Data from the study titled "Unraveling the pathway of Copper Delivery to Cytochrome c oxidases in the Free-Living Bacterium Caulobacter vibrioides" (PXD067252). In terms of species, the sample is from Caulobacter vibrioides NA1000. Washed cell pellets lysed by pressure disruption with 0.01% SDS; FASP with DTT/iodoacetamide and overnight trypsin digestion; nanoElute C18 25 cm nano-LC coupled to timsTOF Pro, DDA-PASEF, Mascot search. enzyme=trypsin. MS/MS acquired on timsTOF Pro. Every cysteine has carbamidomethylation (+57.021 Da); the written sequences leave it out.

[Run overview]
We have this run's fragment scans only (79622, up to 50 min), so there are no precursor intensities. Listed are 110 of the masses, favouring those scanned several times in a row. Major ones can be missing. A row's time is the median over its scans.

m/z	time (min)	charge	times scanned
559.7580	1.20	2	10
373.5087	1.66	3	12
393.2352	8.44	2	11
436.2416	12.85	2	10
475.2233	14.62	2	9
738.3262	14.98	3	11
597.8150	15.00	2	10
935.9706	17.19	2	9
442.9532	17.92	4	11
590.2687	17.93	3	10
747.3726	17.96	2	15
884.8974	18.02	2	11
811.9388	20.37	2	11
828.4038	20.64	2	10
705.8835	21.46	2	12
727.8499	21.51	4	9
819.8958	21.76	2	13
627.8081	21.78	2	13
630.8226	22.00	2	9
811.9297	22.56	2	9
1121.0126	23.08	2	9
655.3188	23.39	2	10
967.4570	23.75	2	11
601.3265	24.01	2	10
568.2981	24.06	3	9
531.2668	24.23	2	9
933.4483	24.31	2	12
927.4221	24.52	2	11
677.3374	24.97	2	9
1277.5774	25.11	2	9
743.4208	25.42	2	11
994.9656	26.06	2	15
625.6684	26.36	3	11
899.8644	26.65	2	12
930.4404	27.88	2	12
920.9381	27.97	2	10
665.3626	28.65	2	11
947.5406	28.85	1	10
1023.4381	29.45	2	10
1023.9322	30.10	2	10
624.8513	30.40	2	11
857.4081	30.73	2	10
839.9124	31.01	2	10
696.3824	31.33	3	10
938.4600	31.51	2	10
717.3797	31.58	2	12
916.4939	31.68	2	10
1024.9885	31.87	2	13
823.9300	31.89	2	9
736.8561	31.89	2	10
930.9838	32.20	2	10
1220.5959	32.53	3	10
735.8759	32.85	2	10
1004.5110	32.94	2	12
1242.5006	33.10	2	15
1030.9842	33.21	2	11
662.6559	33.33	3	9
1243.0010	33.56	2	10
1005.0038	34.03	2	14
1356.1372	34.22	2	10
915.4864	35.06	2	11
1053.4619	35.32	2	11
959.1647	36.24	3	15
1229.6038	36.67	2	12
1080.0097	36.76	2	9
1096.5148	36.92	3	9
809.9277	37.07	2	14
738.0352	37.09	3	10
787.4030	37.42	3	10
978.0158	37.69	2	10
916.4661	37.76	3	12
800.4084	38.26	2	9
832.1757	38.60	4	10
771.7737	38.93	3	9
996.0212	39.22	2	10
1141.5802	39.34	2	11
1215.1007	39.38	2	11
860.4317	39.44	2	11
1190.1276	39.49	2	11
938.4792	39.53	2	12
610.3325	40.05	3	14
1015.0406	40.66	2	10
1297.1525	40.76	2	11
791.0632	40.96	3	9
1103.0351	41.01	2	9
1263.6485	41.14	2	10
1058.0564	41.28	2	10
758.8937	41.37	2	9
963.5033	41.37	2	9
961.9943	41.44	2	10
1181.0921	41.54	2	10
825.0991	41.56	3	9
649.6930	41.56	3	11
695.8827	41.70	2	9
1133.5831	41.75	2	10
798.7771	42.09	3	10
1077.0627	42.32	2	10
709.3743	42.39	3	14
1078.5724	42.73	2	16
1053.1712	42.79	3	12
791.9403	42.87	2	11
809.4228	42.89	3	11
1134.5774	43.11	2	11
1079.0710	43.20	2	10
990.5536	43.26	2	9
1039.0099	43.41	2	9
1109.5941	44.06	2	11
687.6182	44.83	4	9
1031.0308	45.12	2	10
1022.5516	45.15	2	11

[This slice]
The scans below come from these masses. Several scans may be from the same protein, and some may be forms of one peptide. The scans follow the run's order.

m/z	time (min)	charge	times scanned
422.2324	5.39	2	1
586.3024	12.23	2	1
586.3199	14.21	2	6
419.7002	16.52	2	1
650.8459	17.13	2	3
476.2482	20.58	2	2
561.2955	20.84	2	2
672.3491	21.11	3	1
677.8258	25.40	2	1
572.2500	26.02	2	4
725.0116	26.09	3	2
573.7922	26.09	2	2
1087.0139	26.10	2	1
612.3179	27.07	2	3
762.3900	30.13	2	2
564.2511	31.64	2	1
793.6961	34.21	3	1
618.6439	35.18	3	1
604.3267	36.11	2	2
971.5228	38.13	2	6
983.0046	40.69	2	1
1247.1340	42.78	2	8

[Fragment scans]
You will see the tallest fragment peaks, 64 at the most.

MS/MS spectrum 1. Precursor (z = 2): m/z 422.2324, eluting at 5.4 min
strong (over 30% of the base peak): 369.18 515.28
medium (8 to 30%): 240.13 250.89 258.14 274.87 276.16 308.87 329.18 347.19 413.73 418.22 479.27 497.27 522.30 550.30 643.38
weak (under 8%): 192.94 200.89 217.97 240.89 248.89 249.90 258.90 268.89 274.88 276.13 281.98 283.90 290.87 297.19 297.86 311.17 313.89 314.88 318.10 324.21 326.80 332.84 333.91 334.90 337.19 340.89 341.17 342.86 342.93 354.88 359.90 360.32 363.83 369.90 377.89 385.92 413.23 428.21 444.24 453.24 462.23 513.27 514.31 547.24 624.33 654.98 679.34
Leading candidate: EAKPAAEK - confident, 98%
From: a variant or close relative of TonB-dependent receptor (CCNA_03248, A0A0H3CB68)
Peaks accounted for: 515.28: y5+ | 369.18: internal PAAE | 418.22: y4+ | 258.14: y5++ | 240.13: b5-H2O++ | 643.38: y6+ | 550.30: b6-H2O+ | 347.19: y3+ | 276.16: y2+ | 329.18: b3+ | 497.27: b5+ | 311.17: b3-H2O+ | 679.34: b7-H2O+ | 297.19: internal AKP | 413.23: parent-H2O++

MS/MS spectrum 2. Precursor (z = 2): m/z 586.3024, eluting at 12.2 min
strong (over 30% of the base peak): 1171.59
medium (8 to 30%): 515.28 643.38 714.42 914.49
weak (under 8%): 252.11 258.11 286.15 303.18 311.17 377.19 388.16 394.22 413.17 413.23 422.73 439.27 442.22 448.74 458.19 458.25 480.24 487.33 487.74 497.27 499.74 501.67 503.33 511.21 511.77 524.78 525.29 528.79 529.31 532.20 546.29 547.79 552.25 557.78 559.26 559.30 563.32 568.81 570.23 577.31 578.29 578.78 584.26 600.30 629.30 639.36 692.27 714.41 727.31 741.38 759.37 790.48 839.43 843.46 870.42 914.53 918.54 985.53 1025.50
Leading candidate: DAAAEAKPAAEK - confident, 99%
From: a variant or close relative of TonB-dependent receptor (CCNA_03248, A0A0H3CB68)
Peaks accounted for: 1171.59: parent+ | 515.28: y5+ | 914.49: y9+ | 643.38: y6+ | 843.46: y8+ | 985.53: y10+ | 458.19: b5+ | 714.41: y7+ | 258.11: b3+ | 497.27: y5-H2O+ | 413.23: y8-H2O++ | 448.74: y9-H2O++ | 511.21: b6-H2O+ | 528.79: y11++ | 1025.50: b11+

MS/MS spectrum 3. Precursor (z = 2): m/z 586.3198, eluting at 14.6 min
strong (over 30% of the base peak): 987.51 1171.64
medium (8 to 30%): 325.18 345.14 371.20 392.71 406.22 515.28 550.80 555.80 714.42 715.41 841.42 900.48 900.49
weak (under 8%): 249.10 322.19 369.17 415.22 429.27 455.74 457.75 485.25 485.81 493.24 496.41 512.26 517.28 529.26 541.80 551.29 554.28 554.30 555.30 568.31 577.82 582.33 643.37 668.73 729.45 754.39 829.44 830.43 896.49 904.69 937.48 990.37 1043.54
Leading candidate: ALSADAKPAAEK - confident, 99%
From: TonB-dependent receptor (CCNA_03248, A0A0H3CB68)
Peaks accounted for: 987.51: y10+ | 515.28: y5+ | 550.80: y11++ | 325.18: b4-H2O+ | 900.48: y9+ | 714.42: y7+ | 406.22: y8-H2O++ | 485.25: y10-H2O++ | 415.22: y8++ | 529.26: b6+ | 643.37: y6+ | 322.19: y6++ | 541.80: y11-H2O++ | 369.17: internal PAAE | 829.44: y8+ | 896.49: b10+

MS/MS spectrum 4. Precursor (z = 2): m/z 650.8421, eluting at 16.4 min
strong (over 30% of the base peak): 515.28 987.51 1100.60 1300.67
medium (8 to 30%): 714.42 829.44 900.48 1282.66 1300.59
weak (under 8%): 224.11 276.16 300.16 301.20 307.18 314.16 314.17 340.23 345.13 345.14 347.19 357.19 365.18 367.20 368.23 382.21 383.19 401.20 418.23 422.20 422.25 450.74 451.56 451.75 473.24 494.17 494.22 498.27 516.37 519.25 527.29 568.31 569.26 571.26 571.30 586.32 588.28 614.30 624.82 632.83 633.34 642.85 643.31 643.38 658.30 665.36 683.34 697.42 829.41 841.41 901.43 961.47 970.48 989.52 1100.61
Compared with scan 3, this peptide measures about 129.04 Da heavier. Shared peaks include scan 3's y5+, y6+, y7+, y8+, y9+ and y10+. Shifted by that mass: scan 3's b6+ to 658.30 (b7+ here).
Leading candidate: EALSADAKPAAEK - confident, 99%
From: TonB-dependent receptor (CCNA_03248, A0A0H3CB68)
Peaks accounted for: 1300.67: parent+ | 515.28: y5+ | 1100.60: y11+ | 987.51: y10+ | 714.42: y7+ | 900.48: y9+ | 829.44: y8+ | 643.38: y6+ | 383.19: b4-H2O+ | 401.20: b4+ | 276.16: y2+ | 450.74: y9++ | 345.14: internal SADA | 658.30: b7+ | 970.48: y10-NH3+ | 314.17: b3+ | 569.26: b6-H2O+ | 586.32: y12++ | 347.19: y3+ | 418.23: y4+

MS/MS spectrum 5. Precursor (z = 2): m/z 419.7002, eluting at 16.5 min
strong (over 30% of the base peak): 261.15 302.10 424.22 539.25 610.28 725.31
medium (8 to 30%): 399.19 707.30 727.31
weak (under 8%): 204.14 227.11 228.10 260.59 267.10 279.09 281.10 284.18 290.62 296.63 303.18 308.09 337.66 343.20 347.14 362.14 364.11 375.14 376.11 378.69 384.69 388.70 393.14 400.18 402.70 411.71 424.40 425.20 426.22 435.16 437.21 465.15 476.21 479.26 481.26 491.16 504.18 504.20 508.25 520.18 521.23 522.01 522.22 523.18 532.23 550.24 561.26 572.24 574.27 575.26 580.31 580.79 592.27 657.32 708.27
Leading candidate: LDADYGGK - confident, 99%
From: TonB-dependent receptor (CCNA_03248, A0A0H3CB68)
Peaks accounted for: 725.31: y7+ | 424.22: y4+ | 610.28: y6+ | 302.10: internal DAD | 539.25: y5+ | 261.15: y3+ | 707.30: y7-H2O+ | 592.27: y6-H2O+ | 296.63: y6-H2O++ | 393.14: internal DYGG | 204.14: y2+ | 522.22: y5-NH3+ | 521.23: y5-H2O+ | 708.27: y7-NH3+

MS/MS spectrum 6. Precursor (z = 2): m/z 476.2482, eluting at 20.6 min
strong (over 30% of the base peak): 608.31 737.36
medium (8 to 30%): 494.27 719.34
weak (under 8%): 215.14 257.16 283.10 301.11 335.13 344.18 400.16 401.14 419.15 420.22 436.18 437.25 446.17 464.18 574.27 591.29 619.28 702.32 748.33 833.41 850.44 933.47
Leading candidate: TLENGYVR - confident, 99%
From: TonB-dependent receptor (CCNA_03248, A0A0H3CB68)
Peaks accounted for: 737.36: y6+ | 608.31: y5+ | 494.27: y4+ | 850.44: y7+ | 591.29: y5-NH3+ | 335.13: internal NGY | 437.25: y3+ | 301.11: internal ENG | 215.14: b2+ | 257.16: y2-NH3+ | 420.22: y3-NH3+ | 283.10: internal ENG-H2O | 344.18: b3+ | 833.41: y7-NH3+

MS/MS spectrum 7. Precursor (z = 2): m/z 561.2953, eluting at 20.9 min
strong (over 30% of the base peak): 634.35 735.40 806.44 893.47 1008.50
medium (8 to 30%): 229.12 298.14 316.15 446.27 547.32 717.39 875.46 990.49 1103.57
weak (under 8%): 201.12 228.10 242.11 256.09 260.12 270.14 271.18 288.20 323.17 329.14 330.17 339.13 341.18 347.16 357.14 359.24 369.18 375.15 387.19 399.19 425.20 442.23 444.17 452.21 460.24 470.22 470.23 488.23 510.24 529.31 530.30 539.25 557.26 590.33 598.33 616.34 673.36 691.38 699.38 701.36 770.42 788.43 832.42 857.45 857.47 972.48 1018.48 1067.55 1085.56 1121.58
Leading candidate: LDSATSTSALR - confident, 99%
From: TonB-dependent receptor (CCNA_03248, A0A0H3CB68)
Peaks accounted for: 735.40: y7+ | 634.35: y6+ | 893.47: y9+ | 806.44: y8+ | 1008.50: y10+ | 547.32: y5+ | 875.46: y9-H2O+ | 446.27: y4+ | 316.15: b3+ | 990.49: y10-H2O+ | 298.14: b3-H2O+ | 717.39: y7-H2O+ | 229.12: b2+ | 369.18: b4-H2O+ | 788.43: y8-H2O+ | 1121.58: parent+ | 359.24: y3+ | 470.23: b5-H2O+ | 387.19: b4+ | 488.23: b5+ | 616.34: y6-H2O+ | 375.15: internal DSAT | 260.12: internal SAT | 242.11: internal SAT-H2O | 557.26: b6-H2O+ | 460.24: a5+ | 529.31: y5-H2O+ | 201.12: a2+ | 347.16: internal SATS | 271.18: y2-NH3+ | 530.30: y5-NH3+ | 288.20: y2+

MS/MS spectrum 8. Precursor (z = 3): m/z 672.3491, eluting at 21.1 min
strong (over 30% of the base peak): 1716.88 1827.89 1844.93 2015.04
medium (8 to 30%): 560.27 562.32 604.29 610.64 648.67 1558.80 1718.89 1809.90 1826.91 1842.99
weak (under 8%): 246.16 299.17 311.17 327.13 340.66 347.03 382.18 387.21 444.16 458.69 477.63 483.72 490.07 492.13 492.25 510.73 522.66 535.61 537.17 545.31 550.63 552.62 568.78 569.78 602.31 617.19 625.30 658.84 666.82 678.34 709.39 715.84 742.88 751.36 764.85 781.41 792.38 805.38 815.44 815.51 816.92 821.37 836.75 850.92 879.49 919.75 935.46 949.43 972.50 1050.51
Leading candidate: AVQSAGGKNHGEAVFSTGVAK - probable, 90%
From: a variant or close relative of TonB-dependent receptor (CCNA_03248, A0A0H3CB68)
Peaks accounted for: 2015.04: parent+ | 1844.93: y19+ | 1827.89: y19-NH3+ | 1716.88: y18+ | 1558.80: y16+ | 562.32: y6+ | 604.29: b13++ | 1826.91: y19-H2O+ | 648.67: y20+++ | 560.27: b12-NH3++ | 709.39: y7+ | 568.78: b12++ | 299.17: b3+ | 658.84: y13++ | 879.49: y9+ | 972.50: y20++ | 742.88: y15-NH3++

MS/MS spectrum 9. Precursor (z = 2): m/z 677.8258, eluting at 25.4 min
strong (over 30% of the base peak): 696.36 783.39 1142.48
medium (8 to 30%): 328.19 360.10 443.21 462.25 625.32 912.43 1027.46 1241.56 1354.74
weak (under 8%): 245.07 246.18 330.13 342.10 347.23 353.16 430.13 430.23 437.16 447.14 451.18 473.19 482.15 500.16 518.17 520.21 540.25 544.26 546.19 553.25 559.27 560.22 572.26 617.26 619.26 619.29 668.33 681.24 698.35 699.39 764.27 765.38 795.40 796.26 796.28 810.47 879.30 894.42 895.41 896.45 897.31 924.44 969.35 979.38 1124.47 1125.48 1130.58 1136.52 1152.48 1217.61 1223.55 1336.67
Leading candidate: LVDDESAYDTVK - confident, 99%
From: a variant or close relative of TonB-dependent receptor (CCNA_03248, A0A0H3CB68)
Peaks accounted for: 1142.48: y10+ | 783.39: y7+ | 696.36: y6+ | 1027.46: y9+ | 625.32: y5+ | 1241.56: y11+ | 912.43: y8+ | 462.25: y4+ | 443.21: b4+ | 328.19: b3+ | 360.10: internal DDE | 330.13: internal VDD | 347.23: y3+ | 1223.55: y11-H2O+ | 1125.48: y10-NH3+ | 572.26: b5+ | 894.42: y8-H2O+ | 1124.47: y10-H2O+ | 342.10: internal DDE-H2O | 447.14: internal DDES | 451.18: internal ESAY | 895.41: y8-NH3+ | 544.26: a5+ | 246.18: y2+ | 245.07: internal DE | 765.38: y7-H2O+ | 437.16: internal SAYD
Probably mixed in: HSGALSELEPDAK, 2+, precursor 677.34. Ions: 353.16: b4+ | 430.23: y4+ | 795.40: b8+ | 924.44: b9+ | 1136.52: b11+

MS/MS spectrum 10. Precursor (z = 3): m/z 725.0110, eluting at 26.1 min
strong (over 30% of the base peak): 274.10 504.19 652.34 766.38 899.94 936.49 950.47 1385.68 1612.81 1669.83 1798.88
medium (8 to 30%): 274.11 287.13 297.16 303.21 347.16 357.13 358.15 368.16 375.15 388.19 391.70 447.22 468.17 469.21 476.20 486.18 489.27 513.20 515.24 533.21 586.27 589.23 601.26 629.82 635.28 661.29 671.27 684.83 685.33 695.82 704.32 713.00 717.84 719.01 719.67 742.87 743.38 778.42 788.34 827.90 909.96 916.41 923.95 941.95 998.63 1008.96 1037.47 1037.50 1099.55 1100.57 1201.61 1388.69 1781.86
Leading candidate: TGDTEGGAVQGTYGLNYGEKR - confident, 99%
From: TonB-dependent receptor (CCNA_03248, A0A0H3CB68)
Peaks accounted for: 1669.83: y16+ | 1798.88: y17+ | 504.19: b5+ | 936.49: y8+ | 1385.68: y12+ | 899.94: y17++ | 950.47: y18++ | 766.38: y6+ | 652.34: y5+ | 1612.81: y15+ | 274.11: b3+ | 489.27: y4+ | 719.01: parent-H2O+++ | 375.15: b4+ | 685.33: y12-NH3++ isotope | 742.87: y13++ | 1781.86: y17-NH3+ | 671.27: b8-H2O+ | 916.41: b10+ | 486.18: b5-H2O+ | 1099.55: y9+ | 347.16: a4+ | 684.83: y12-NH3++ | 476.20: a5+ | 303.21: y2+ | 788.34: b9+ | 357.13: b4-H2O+ | 941.95: y18-NH3++

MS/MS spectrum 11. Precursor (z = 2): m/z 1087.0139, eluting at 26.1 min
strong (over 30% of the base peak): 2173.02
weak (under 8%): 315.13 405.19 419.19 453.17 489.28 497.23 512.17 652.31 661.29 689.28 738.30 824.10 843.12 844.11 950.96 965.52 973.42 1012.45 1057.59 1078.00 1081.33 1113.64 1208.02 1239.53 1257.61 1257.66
Leading candidate: TGDTEGGAVQGTYGLNYGEKR - possible, 60%
From: TonB-dependent receptor (CCNA_03248, A0A0H3CB68), if the peptide is right
Peaks accounted for: 2173.02: parent+ | 689.28: b8+ | 1078.00: parent-H2O++ | 489.28: y4+ | 1257.61: y11+ | 973.42: b11+

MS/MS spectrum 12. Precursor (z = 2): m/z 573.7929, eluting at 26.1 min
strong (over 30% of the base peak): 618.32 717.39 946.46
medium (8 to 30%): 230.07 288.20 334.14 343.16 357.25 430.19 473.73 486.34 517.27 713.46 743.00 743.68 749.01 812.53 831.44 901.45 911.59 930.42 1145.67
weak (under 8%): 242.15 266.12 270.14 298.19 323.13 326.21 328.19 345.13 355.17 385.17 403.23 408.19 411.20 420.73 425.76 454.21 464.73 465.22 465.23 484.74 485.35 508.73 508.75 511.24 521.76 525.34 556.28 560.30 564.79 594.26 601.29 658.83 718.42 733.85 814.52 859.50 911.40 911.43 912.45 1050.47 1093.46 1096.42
Leading candidate: SLDNVTNDIR - possible, 50%; alternatively SLDNVTNDLR - possible, 50%
These differ only by I and L, which have the same mass.
From: a variant or close relative of TonB-dependent receptor (CCNA_03248, A0A0H3CB68)
Fragments explained for the leading candidate: 618.32: y5+ | 717.39: y6+ | 946.46: y8+ | 517.27: y4+ | 288.20: y2+ | 831.44: y7+ | 430.19: b4+ | 343.16: internal LDN | 473.73: y8++ | 465.23: y8-H2O++ isotope | 464.73: y8-H2O++ | 564.79: parent-H2O++ | 465.22: y8-NH3++ | 521.76: y9-NH3++ | 403.23: y3+ | 601.29: y5-NH3+

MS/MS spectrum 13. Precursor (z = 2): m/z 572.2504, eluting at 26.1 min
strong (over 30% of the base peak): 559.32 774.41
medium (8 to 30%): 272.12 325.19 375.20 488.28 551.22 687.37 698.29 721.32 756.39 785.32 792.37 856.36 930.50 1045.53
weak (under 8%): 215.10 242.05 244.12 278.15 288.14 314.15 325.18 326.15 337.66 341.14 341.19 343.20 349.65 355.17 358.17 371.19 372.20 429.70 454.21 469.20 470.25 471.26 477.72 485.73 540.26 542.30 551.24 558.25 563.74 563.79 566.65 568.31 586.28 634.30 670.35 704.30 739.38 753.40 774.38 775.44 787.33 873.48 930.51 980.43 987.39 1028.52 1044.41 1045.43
Leading candidate: VGMASFDM(ox)NR - confident, 99%
From: a variant or close relative of TonB-dependent receptor (CCNA_03248, A0A0H3CB68)
Peaks accounted for: 856.36: y7+ | 785.32: y6+ | 551.22: y4+ | 698.29: y5+ | 721.32: y6-CH4SO+ | 288.14: b3+ | 1044.41: y9+ | 987.39: y8+ | 563.74: parent-NH3++ | 349.65: y5++
Probably mixed in: VDGVSQALAER, 2+, precursor 572.80. Ions: 215.10: b2+ | 272.12: b3+ | 371.19: b4+ | 375.20: y3+ | 488.28: y4+ | 687.37: y6+ | 774.41: y7+ | 930.50: y9+

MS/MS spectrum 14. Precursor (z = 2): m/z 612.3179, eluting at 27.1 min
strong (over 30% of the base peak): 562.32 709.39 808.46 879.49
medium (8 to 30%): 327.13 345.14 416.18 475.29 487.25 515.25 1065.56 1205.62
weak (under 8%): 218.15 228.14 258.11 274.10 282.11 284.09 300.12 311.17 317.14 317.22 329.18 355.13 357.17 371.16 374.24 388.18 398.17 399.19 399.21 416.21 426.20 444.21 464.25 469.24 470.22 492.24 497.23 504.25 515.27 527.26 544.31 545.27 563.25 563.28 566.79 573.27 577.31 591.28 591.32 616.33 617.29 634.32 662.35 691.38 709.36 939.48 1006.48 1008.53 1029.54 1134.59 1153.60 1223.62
Leading candidate: ASGEAVFSTGVAK - confident, 99%
From: TonB-dependent receptor (CCNA_03248, A0A0H3CB68)
Peaks accounted for: 709.39: y7+ | 808.46: y8+ | 879.49: y9+ | 562.32: y6+ | 345.14: b4+ | 1065.56: y11+ | 416.18: b5+ | 515.25: b6+ | 327.13: b4-H2O+ | 487.25: a6+ | 475.29: y5+ | 274.10: internal SGE | 1008.53: y10+ | 317.14: a4+ | 258.11: internal GEA | 398.17: b5-H2O+ | 1223.62: parent+ | 374.24: y4+ | 388.18: a5+ | 497.23: b6-H2O+ | 691.38: y7-H2O+ | 329.18: internal TGVA | 1134.59: y12-H2O+ | 218.15: y2+ | 317.22: y3+ | 357.17: internal GEAV | 544.31: y6-H2O+ | 1006.48: b11+

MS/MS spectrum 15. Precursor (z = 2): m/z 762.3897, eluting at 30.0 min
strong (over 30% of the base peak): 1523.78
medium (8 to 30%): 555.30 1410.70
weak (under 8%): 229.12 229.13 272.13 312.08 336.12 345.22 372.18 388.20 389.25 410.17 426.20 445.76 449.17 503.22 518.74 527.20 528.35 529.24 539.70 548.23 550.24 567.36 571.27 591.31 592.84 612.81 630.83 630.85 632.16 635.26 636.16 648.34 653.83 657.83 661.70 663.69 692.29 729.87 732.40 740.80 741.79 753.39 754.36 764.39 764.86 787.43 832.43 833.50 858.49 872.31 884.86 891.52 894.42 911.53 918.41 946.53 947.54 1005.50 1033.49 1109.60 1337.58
Against scan 5, the neutral mass is about 685.38 Da heavier. Shifted by that mass: that scan's y3+ to 946.53 (y9+ here), y4+ to 1109.60 (y10+ here), y7+ to 1410.70 (y13+ here).
Leading candidate: LDADYGGKISDTLR - confident, 99%
From: TonB-dependent receptor (CCNA_03248, A0A0H3CB68)
Peaks accounted for: 1523.78: parent+ | 1410.70: y13+ | 555.30: y10++ | 648.34: y12++ | 753.39: parent-H2O++ | 229.12: b2+ | 946.53: y9+ | 1109.60: y10+ | 389.25: y3+ | 612.81: y11++ | 635.26: b6+ | 591.31: y5+ | 692.29: b7+ | 336.12: internal DYG

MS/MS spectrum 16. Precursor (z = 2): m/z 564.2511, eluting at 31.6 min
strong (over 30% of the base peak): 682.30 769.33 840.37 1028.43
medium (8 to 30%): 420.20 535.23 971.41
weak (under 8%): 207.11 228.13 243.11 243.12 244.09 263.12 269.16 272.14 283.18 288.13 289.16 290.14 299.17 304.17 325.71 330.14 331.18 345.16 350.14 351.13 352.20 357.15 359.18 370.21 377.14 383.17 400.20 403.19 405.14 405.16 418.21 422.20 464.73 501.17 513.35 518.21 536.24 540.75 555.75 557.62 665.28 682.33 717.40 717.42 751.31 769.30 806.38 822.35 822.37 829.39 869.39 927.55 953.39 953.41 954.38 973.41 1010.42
Relative to scan 13, this peptide measures about 16.00 Da lighter. The peaks in common include that scan's b3+. Shifted by that mass: scan 13's y4+ to 535.23, y5+ to 682.30, y6+ to 769.33, y7+ to 840.37, y8+ to 971.41.
Leading candidate: VGMASFDMNR - confident, 99%
From: a variant or close relative of TonB-dependent receptor (CCNA_03248, A0A0H3CB68)
Peaks accounted for: 769.33: y6+ | 840.37: y7+ | 682.30: y5+ | 1028.43: y9+ | 535.23: y4+ | 420.20: y3+ | 971.41: y8+ | 751.31: y6-H2O+ | 288.13: b3+ | 822.35: y7-H2O+ | 953.39: b9+ | 518.21: y4-NH3+ | 555.75: parent-NH3++ | 272.14: y2-NH3+ | 289.16: y2+ | 1010.42: y9-H2O+ | 665.28: y5-NH3+ | 359.18: b4+ | 331.18: a4+ | 954.38: y8-NH3+ | 350.14: internal SFD

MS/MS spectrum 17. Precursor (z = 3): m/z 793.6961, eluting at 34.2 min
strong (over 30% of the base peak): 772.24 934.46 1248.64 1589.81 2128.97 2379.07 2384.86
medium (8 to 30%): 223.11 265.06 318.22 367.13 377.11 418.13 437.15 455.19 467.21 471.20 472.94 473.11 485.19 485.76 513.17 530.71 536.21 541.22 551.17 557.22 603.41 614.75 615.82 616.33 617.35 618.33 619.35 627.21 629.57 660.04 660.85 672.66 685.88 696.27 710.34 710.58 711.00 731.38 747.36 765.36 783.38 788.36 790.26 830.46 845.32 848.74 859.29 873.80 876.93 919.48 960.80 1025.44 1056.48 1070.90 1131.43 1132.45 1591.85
Leading candidate: SYDM(ox)NYGVNAPYASVNYHIGK - probable, 90%
From: a variant or close relative of TonB-dependent receptor (CCNA_03248, A0A0H3CB68)
Peaks accounted for: 2379.07: parent+ | 2128.97: y19+ | 1589.81: y15+ | 1248.64: y11+ | 1131.43: b10+ | 223.11: a2+ | 731.38: y6+ | 830.46: y7+ | 790.26: b6+ | 377.11: internal DM(ox)N | 627.21: b5+ | 617.35: y5+ | 616.33: y11-H2O++ isotope | 1056.48: y19-NH3++ | 513.17: b4+ | 485.76: y9-H2O++ | 615.82: y11-H2O++ | 876.93: y16++

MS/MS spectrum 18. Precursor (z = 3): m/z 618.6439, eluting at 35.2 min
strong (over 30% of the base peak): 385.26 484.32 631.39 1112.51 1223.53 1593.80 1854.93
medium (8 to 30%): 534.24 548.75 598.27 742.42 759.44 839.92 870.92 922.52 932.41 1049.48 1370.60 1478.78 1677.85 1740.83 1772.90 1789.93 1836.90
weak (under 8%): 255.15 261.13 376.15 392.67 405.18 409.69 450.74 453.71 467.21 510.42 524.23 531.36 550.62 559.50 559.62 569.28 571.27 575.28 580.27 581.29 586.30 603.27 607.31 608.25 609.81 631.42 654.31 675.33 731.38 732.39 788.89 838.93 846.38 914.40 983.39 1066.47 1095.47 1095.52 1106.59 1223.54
Leading candidate: LM(ox)DDRTPSYQFVPIR - confident, 99%
From: TonB-dependent receptor (CCNA_03248, A0A0H3CB68)
Peaks accounted for: 631.39: y5+ | 1593.80: y13+ | 385.26: y3+ | 1223.53: b10+ | 484.32: y4+ | 1740.83: y14+ | 1478.78: y12+ | 1370.60: b11+ | 932.41: b8+ | 759.44: y6+ | 870.92: y14++ | 922.52: y7+ | 742.42: y6-NH3+ | 788.89: y13-NH3++ | 1095.47: b9+ | 603.27: b10-H2O++ | 261.13: b2+ | 376.15: b3+ | 1106.59: y9+ | 914.40: b8-H2O+ | 731.38: y12-NH3++

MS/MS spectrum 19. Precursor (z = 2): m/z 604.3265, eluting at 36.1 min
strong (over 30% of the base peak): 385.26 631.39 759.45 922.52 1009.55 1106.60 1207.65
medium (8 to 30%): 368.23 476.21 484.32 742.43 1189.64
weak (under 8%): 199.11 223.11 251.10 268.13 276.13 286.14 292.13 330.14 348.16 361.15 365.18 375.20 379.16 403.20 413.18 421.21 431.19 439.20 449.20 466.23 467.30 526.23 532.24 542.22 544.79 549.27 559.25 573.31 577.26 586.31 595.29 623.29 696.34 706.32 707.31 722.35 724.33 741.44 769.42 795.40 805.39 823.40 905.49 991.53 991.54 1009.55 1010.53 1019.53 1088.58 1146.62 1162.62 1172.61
Compared with scan 18, the neutral mass is about 646.27 Da lighter. Recurring here: scan 18's y3+, y4+, y5+, y6+, y7+ and y9+. Moved by the same mass: that scan's b8+ to 286.14 (b3+ here), b9+ to 449.20 (b4+ here), b10+ to 577.26 (b5+ here), b11+ to 724.33 (b6+ here).
Leading candidate: TPSYQFVPIR - confident, 99%
From: TonB-dependent receptor (CCNA_03248, A0A0H3CB68)
Peaks accounted for: 1207.65: parent+ | 1106.60: y9+ | 631.39: y5+ | 759.45: y6+ | 1009.55: y8+ | 385.26: y3+ | 922.52: y7+ | 484.32: y4+ | 368.23: y3-NH3+ | 476.21: internal PSYQ | 742.43: y6-NH3+ | 431.19: b4-H2O+ | 449.20: b4+ | 823.40: b7+ | 421.21: a4+ | 286.14: b3+ | 577.26: b5+ | 724.33: b6+ | 268.13: b3-H2O+ | 623.29: internal PSYQF | 722.35: internal PSYQFV | 1088.58: y9-H2O+ | 559.25: b5-H2O+ | 991.54: y8-H2O+ | 330.14: internal PSY-H2O | 379.16: internal SYQ | 526.23: internal SYQF | 805.39: b7-H2O+ | 348.16: internal PSY | 706.32: b6-H2O+ | 795.40: a7+ | 223.11: internal SY-CO | 292.13: internal YQ | 544.79: y9-H2O++ | 696.34: a6+ | 361.15: internal SYQ-H2O | 251.10: internal SY | 439.20: internal YQF | 905.49: y7-NH3+ | 549.27: a5+ | 375.20: internal QFV | 707.31: b6-NH3+ | 467.30: y4-NH3+ | 199.11: b2+ | 276.13: internal QF

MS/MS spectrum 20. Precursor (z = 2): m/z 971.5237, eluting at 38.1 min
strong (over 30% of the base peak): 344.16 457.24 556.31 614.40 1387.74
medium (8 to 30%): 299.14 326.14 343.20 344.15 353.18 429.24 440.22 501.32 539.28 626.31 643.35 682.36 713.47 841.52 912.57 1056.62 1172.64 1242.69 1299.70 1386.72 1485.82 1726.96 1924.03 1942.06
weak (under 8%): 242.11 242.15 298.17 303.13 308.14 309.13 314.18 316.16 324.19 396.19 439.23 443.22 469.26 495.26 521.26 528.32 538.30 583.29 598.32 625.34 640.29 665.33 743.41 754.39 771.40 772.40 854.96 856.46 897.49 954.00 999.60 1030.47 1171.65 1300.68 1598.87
Leading candidate: NTQIVSGADGSAQVLNIVR - confident, 99%
From: a variant or close relative of TonB-dependent receptor (CCNA_03248, A0A0H3CB68)
Peaks accounted for: 457.24: b4+ | 556.31: b5+ | 344.16: b3+ | 614.40: y5+ | 1485.82: y15+ | 1299.70: y13+ | 1056.62: y10+ | 1386.72: y14+ | 326.14: b3-H2O+ | 501.32: y4+ | 643.35: b6+ | 841.52: y7+ | 713.47: y6+ | 440.22: b4-NH3+ | 682.36: b7-H2O+ | 539.28: b5-NH3+ | 1242.69: y12+ | 343.20: internal TQI | 1172.64: y11+ isotope | 1726.96: y17+ | 626.31: b6-NH3+ | 912.57: y8+ | 538.30: b5-H2O+ | 1171.65: y11+ | 242.15: internal QI | 999.60: y9+ | 1598.87: y16+ | 854.96: y17-H2O++ | 743.41: y15++ | 625.34: b6-H2O+ | 316.16: a3+ | 771.40: b8+ | 1030.47: b11+ | 439.23: b4-H2O+

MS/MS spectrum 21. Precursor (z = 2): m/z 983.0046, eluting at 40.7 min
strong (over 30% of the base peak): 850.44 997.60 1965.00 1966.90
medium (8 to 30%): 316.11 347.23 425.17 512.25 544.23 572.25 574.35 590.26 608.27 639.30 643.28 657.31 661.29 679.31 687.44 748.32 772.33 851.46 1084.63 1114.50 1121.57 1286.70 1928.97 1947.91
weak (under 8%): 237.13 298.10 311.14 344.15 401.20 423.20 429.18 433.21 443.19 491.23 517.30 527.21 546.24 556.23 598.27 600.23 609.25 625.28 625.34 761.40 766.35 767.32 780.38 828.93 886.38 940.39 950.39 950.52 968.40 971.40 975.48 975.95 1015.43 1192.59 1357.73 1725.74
Leading candidate: GGSASTFASN(deam)SPGGVINLISK - likely, 65%; alternatively GGSASTFASN(deam)SPGGVINLLSK - unlikely, 20%
These differ only by I and L, which have the same mass.
From: TonB-dependent receptor (CCNA_03248, A0A0H3CB68)
Fragments explained for the leading candidate: 1965.00: parent+ | 997.60: y10+ | 679.31: b8+ | 347.23: y3+ | 661.29: b8-H2O+ | 687.44: y6+ | 590.26: b7-H2O+ | 608.27: b7+ | 1084.63: y11+ | 748.32: b9-H2O+ | 574.35: y5+ | 1286.70: y13+ | 950.39: b11-H2O+ | 443.19: b6-H2O+ | 968.40: b11+ | 940.39: a11+ | 1357.73: y14+

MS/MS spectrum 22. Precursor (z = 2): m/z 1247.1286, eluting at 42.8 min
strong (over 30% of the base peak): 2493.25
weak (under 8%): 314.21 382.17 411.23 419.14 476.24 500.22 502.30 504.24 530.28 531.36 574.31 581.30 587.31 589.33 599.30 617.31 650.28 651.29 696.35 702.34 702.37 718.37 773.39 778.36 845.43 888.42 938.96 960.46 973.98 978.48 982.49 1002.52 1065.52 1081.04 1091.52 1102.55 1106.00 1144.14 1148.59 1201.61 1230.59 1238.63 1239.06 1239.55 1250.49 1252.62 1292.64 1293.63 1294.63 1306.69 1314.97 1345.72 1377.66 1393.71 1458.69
Leading candidate: TDSLLSPYTSNIVTLDANN(deam)NIAR - unlikely, 30%; alternatively TDSLLSPYTSNIVTLDANNN(deam)IAR - unlikely, 25%; alternatively TDSLLSPYTSNIVTLDAN(deam)NNIAR - unlikely, 25%
Too few site-determining ions to place the modification firmly.
From: TonB-dependent receptor (CCNA_03248, A0A0H3CB68)
Fragments explained for the leading candidate: 2493.25: parent+ | 617.31: b6+ | 530.28: b5+ | 888.42: y8+ | 702.34: y6+ | 599.30: b6-H2O+ | 1201.61: y11+ | 982.49: y18++ | 773.39: y7+ | 1102.55: y10+ | 938.96: y17++ | 1238.63: parent-NH3++ | 696.35: b7-H2O+ | 1065.52: b10+ | 314.21: internal SLL | 960.46: b9-H2O+ | 1292.64: b12+ | 973.98: y18-NH3++ | 978.48: b9+

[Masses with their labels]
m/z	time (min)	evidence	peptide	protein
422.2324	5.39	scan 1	EAKPAAEK	a variant or close relative of TonB-dependent receptor (A0A0H3CB68)
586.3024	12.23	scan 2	DAAAEAKPAAEK	a variant or close relative of TonB-dependent receptor (A0A0H3CB68)
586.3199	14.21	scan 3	ALSADAKPAAEK	TonB-dependent receptor (A0A0H3CB68)
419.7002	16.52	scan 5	LDADYGGK	TonB-dependent receptor (A0A0H3CB68)
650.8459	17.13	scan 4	EALSADAKPAAEK	TonB-dependent receptor (A0A0H3CB68)
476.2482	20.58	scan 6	TLENGYVR	TonB-dependent receptor (A0A0H3CB68)
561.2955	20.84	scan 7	LDSATSTSALR	TonB-dependent receptor (A0A0H3CB68)
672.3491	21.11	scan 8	AVQSAGGKNHGEAVFSTGVAK	a variant or close relative of TonB-dependent receptor (A0A0H3CB68)
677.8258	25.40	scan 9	LVDDESAYDTVK	a variant or close relative of TonB-dependent receptor (A0A0H3CB68)
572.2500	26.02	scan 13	VGMASFDM(ox)NR	a variant or close relative of TonB-dependent receptor (A0A0H3CB68)
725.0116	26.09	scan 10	TGDTEGGAVQGTYGLNYGEKR	TonB-dependent receptor (A0A0H3CB68)
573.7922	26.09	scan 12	SLDNVTNDIR (I or L uncertain)	a variant or close relative of TonB-dependent receptor (A0A0H3CB68)
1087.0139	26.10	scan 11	TGDTEGGAVQGTYGLNYGEKR (uncertain)	TonB-dependent receptor (A0A0H3CB68), if the peptide is right
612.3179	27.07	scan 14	ASGEAVFSTGVAK	TonB-dependent receptor (A0A0H3CB68)
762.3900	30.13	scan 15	LDADYGGKISDTLR	TonB-dependent receptor (A0A0H3CB68)
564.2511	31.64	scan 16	VGMASFDMNR	a variant or close relative of TonB-dependent receptor (A0A0H3CB68)
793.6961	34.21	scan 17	SYDM(ox)NYGVNAPYASVNYHIGK	a variant or close relative of TonB-dependent receptor (A0A0H3CB68)
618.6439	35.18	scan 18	LM(ox)DDRTPSYQFVPIR	TonB-dependent receptor (A0A0H3CB68)
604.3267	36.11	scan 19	TPSYQFVPIR	TonB-dependent receptor (A0A0H3CB68)
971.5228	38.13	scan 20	NTQIVSGADGSAQVLNIVR	a variant or close relative of TonB-dependent receptor (A0A0H3CB68)
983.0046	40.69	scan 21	GGSASTFASN(deam)SPGGVINLISK (I or L uncertain)	TonB-dependent receptor (A0A0H3CB68)
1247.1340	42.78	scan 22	TDSLLSPYTSNIVTLDANN(deam)NIAR (site uncertain)	TonB-dependent receptor (A0A0H3CB68)

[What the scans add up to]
- Scans 1, 2, 3, 4, 5, 6, 7, 8, 9, 10, 12, 13, 14, 15, 16, 17, 18, 19, 20, 21 and 22: 20 peptides of TonB-dependent receptor (CCNA_03248, A0A0H3CB68) or of its close relatives. Scan 11 may belong here too.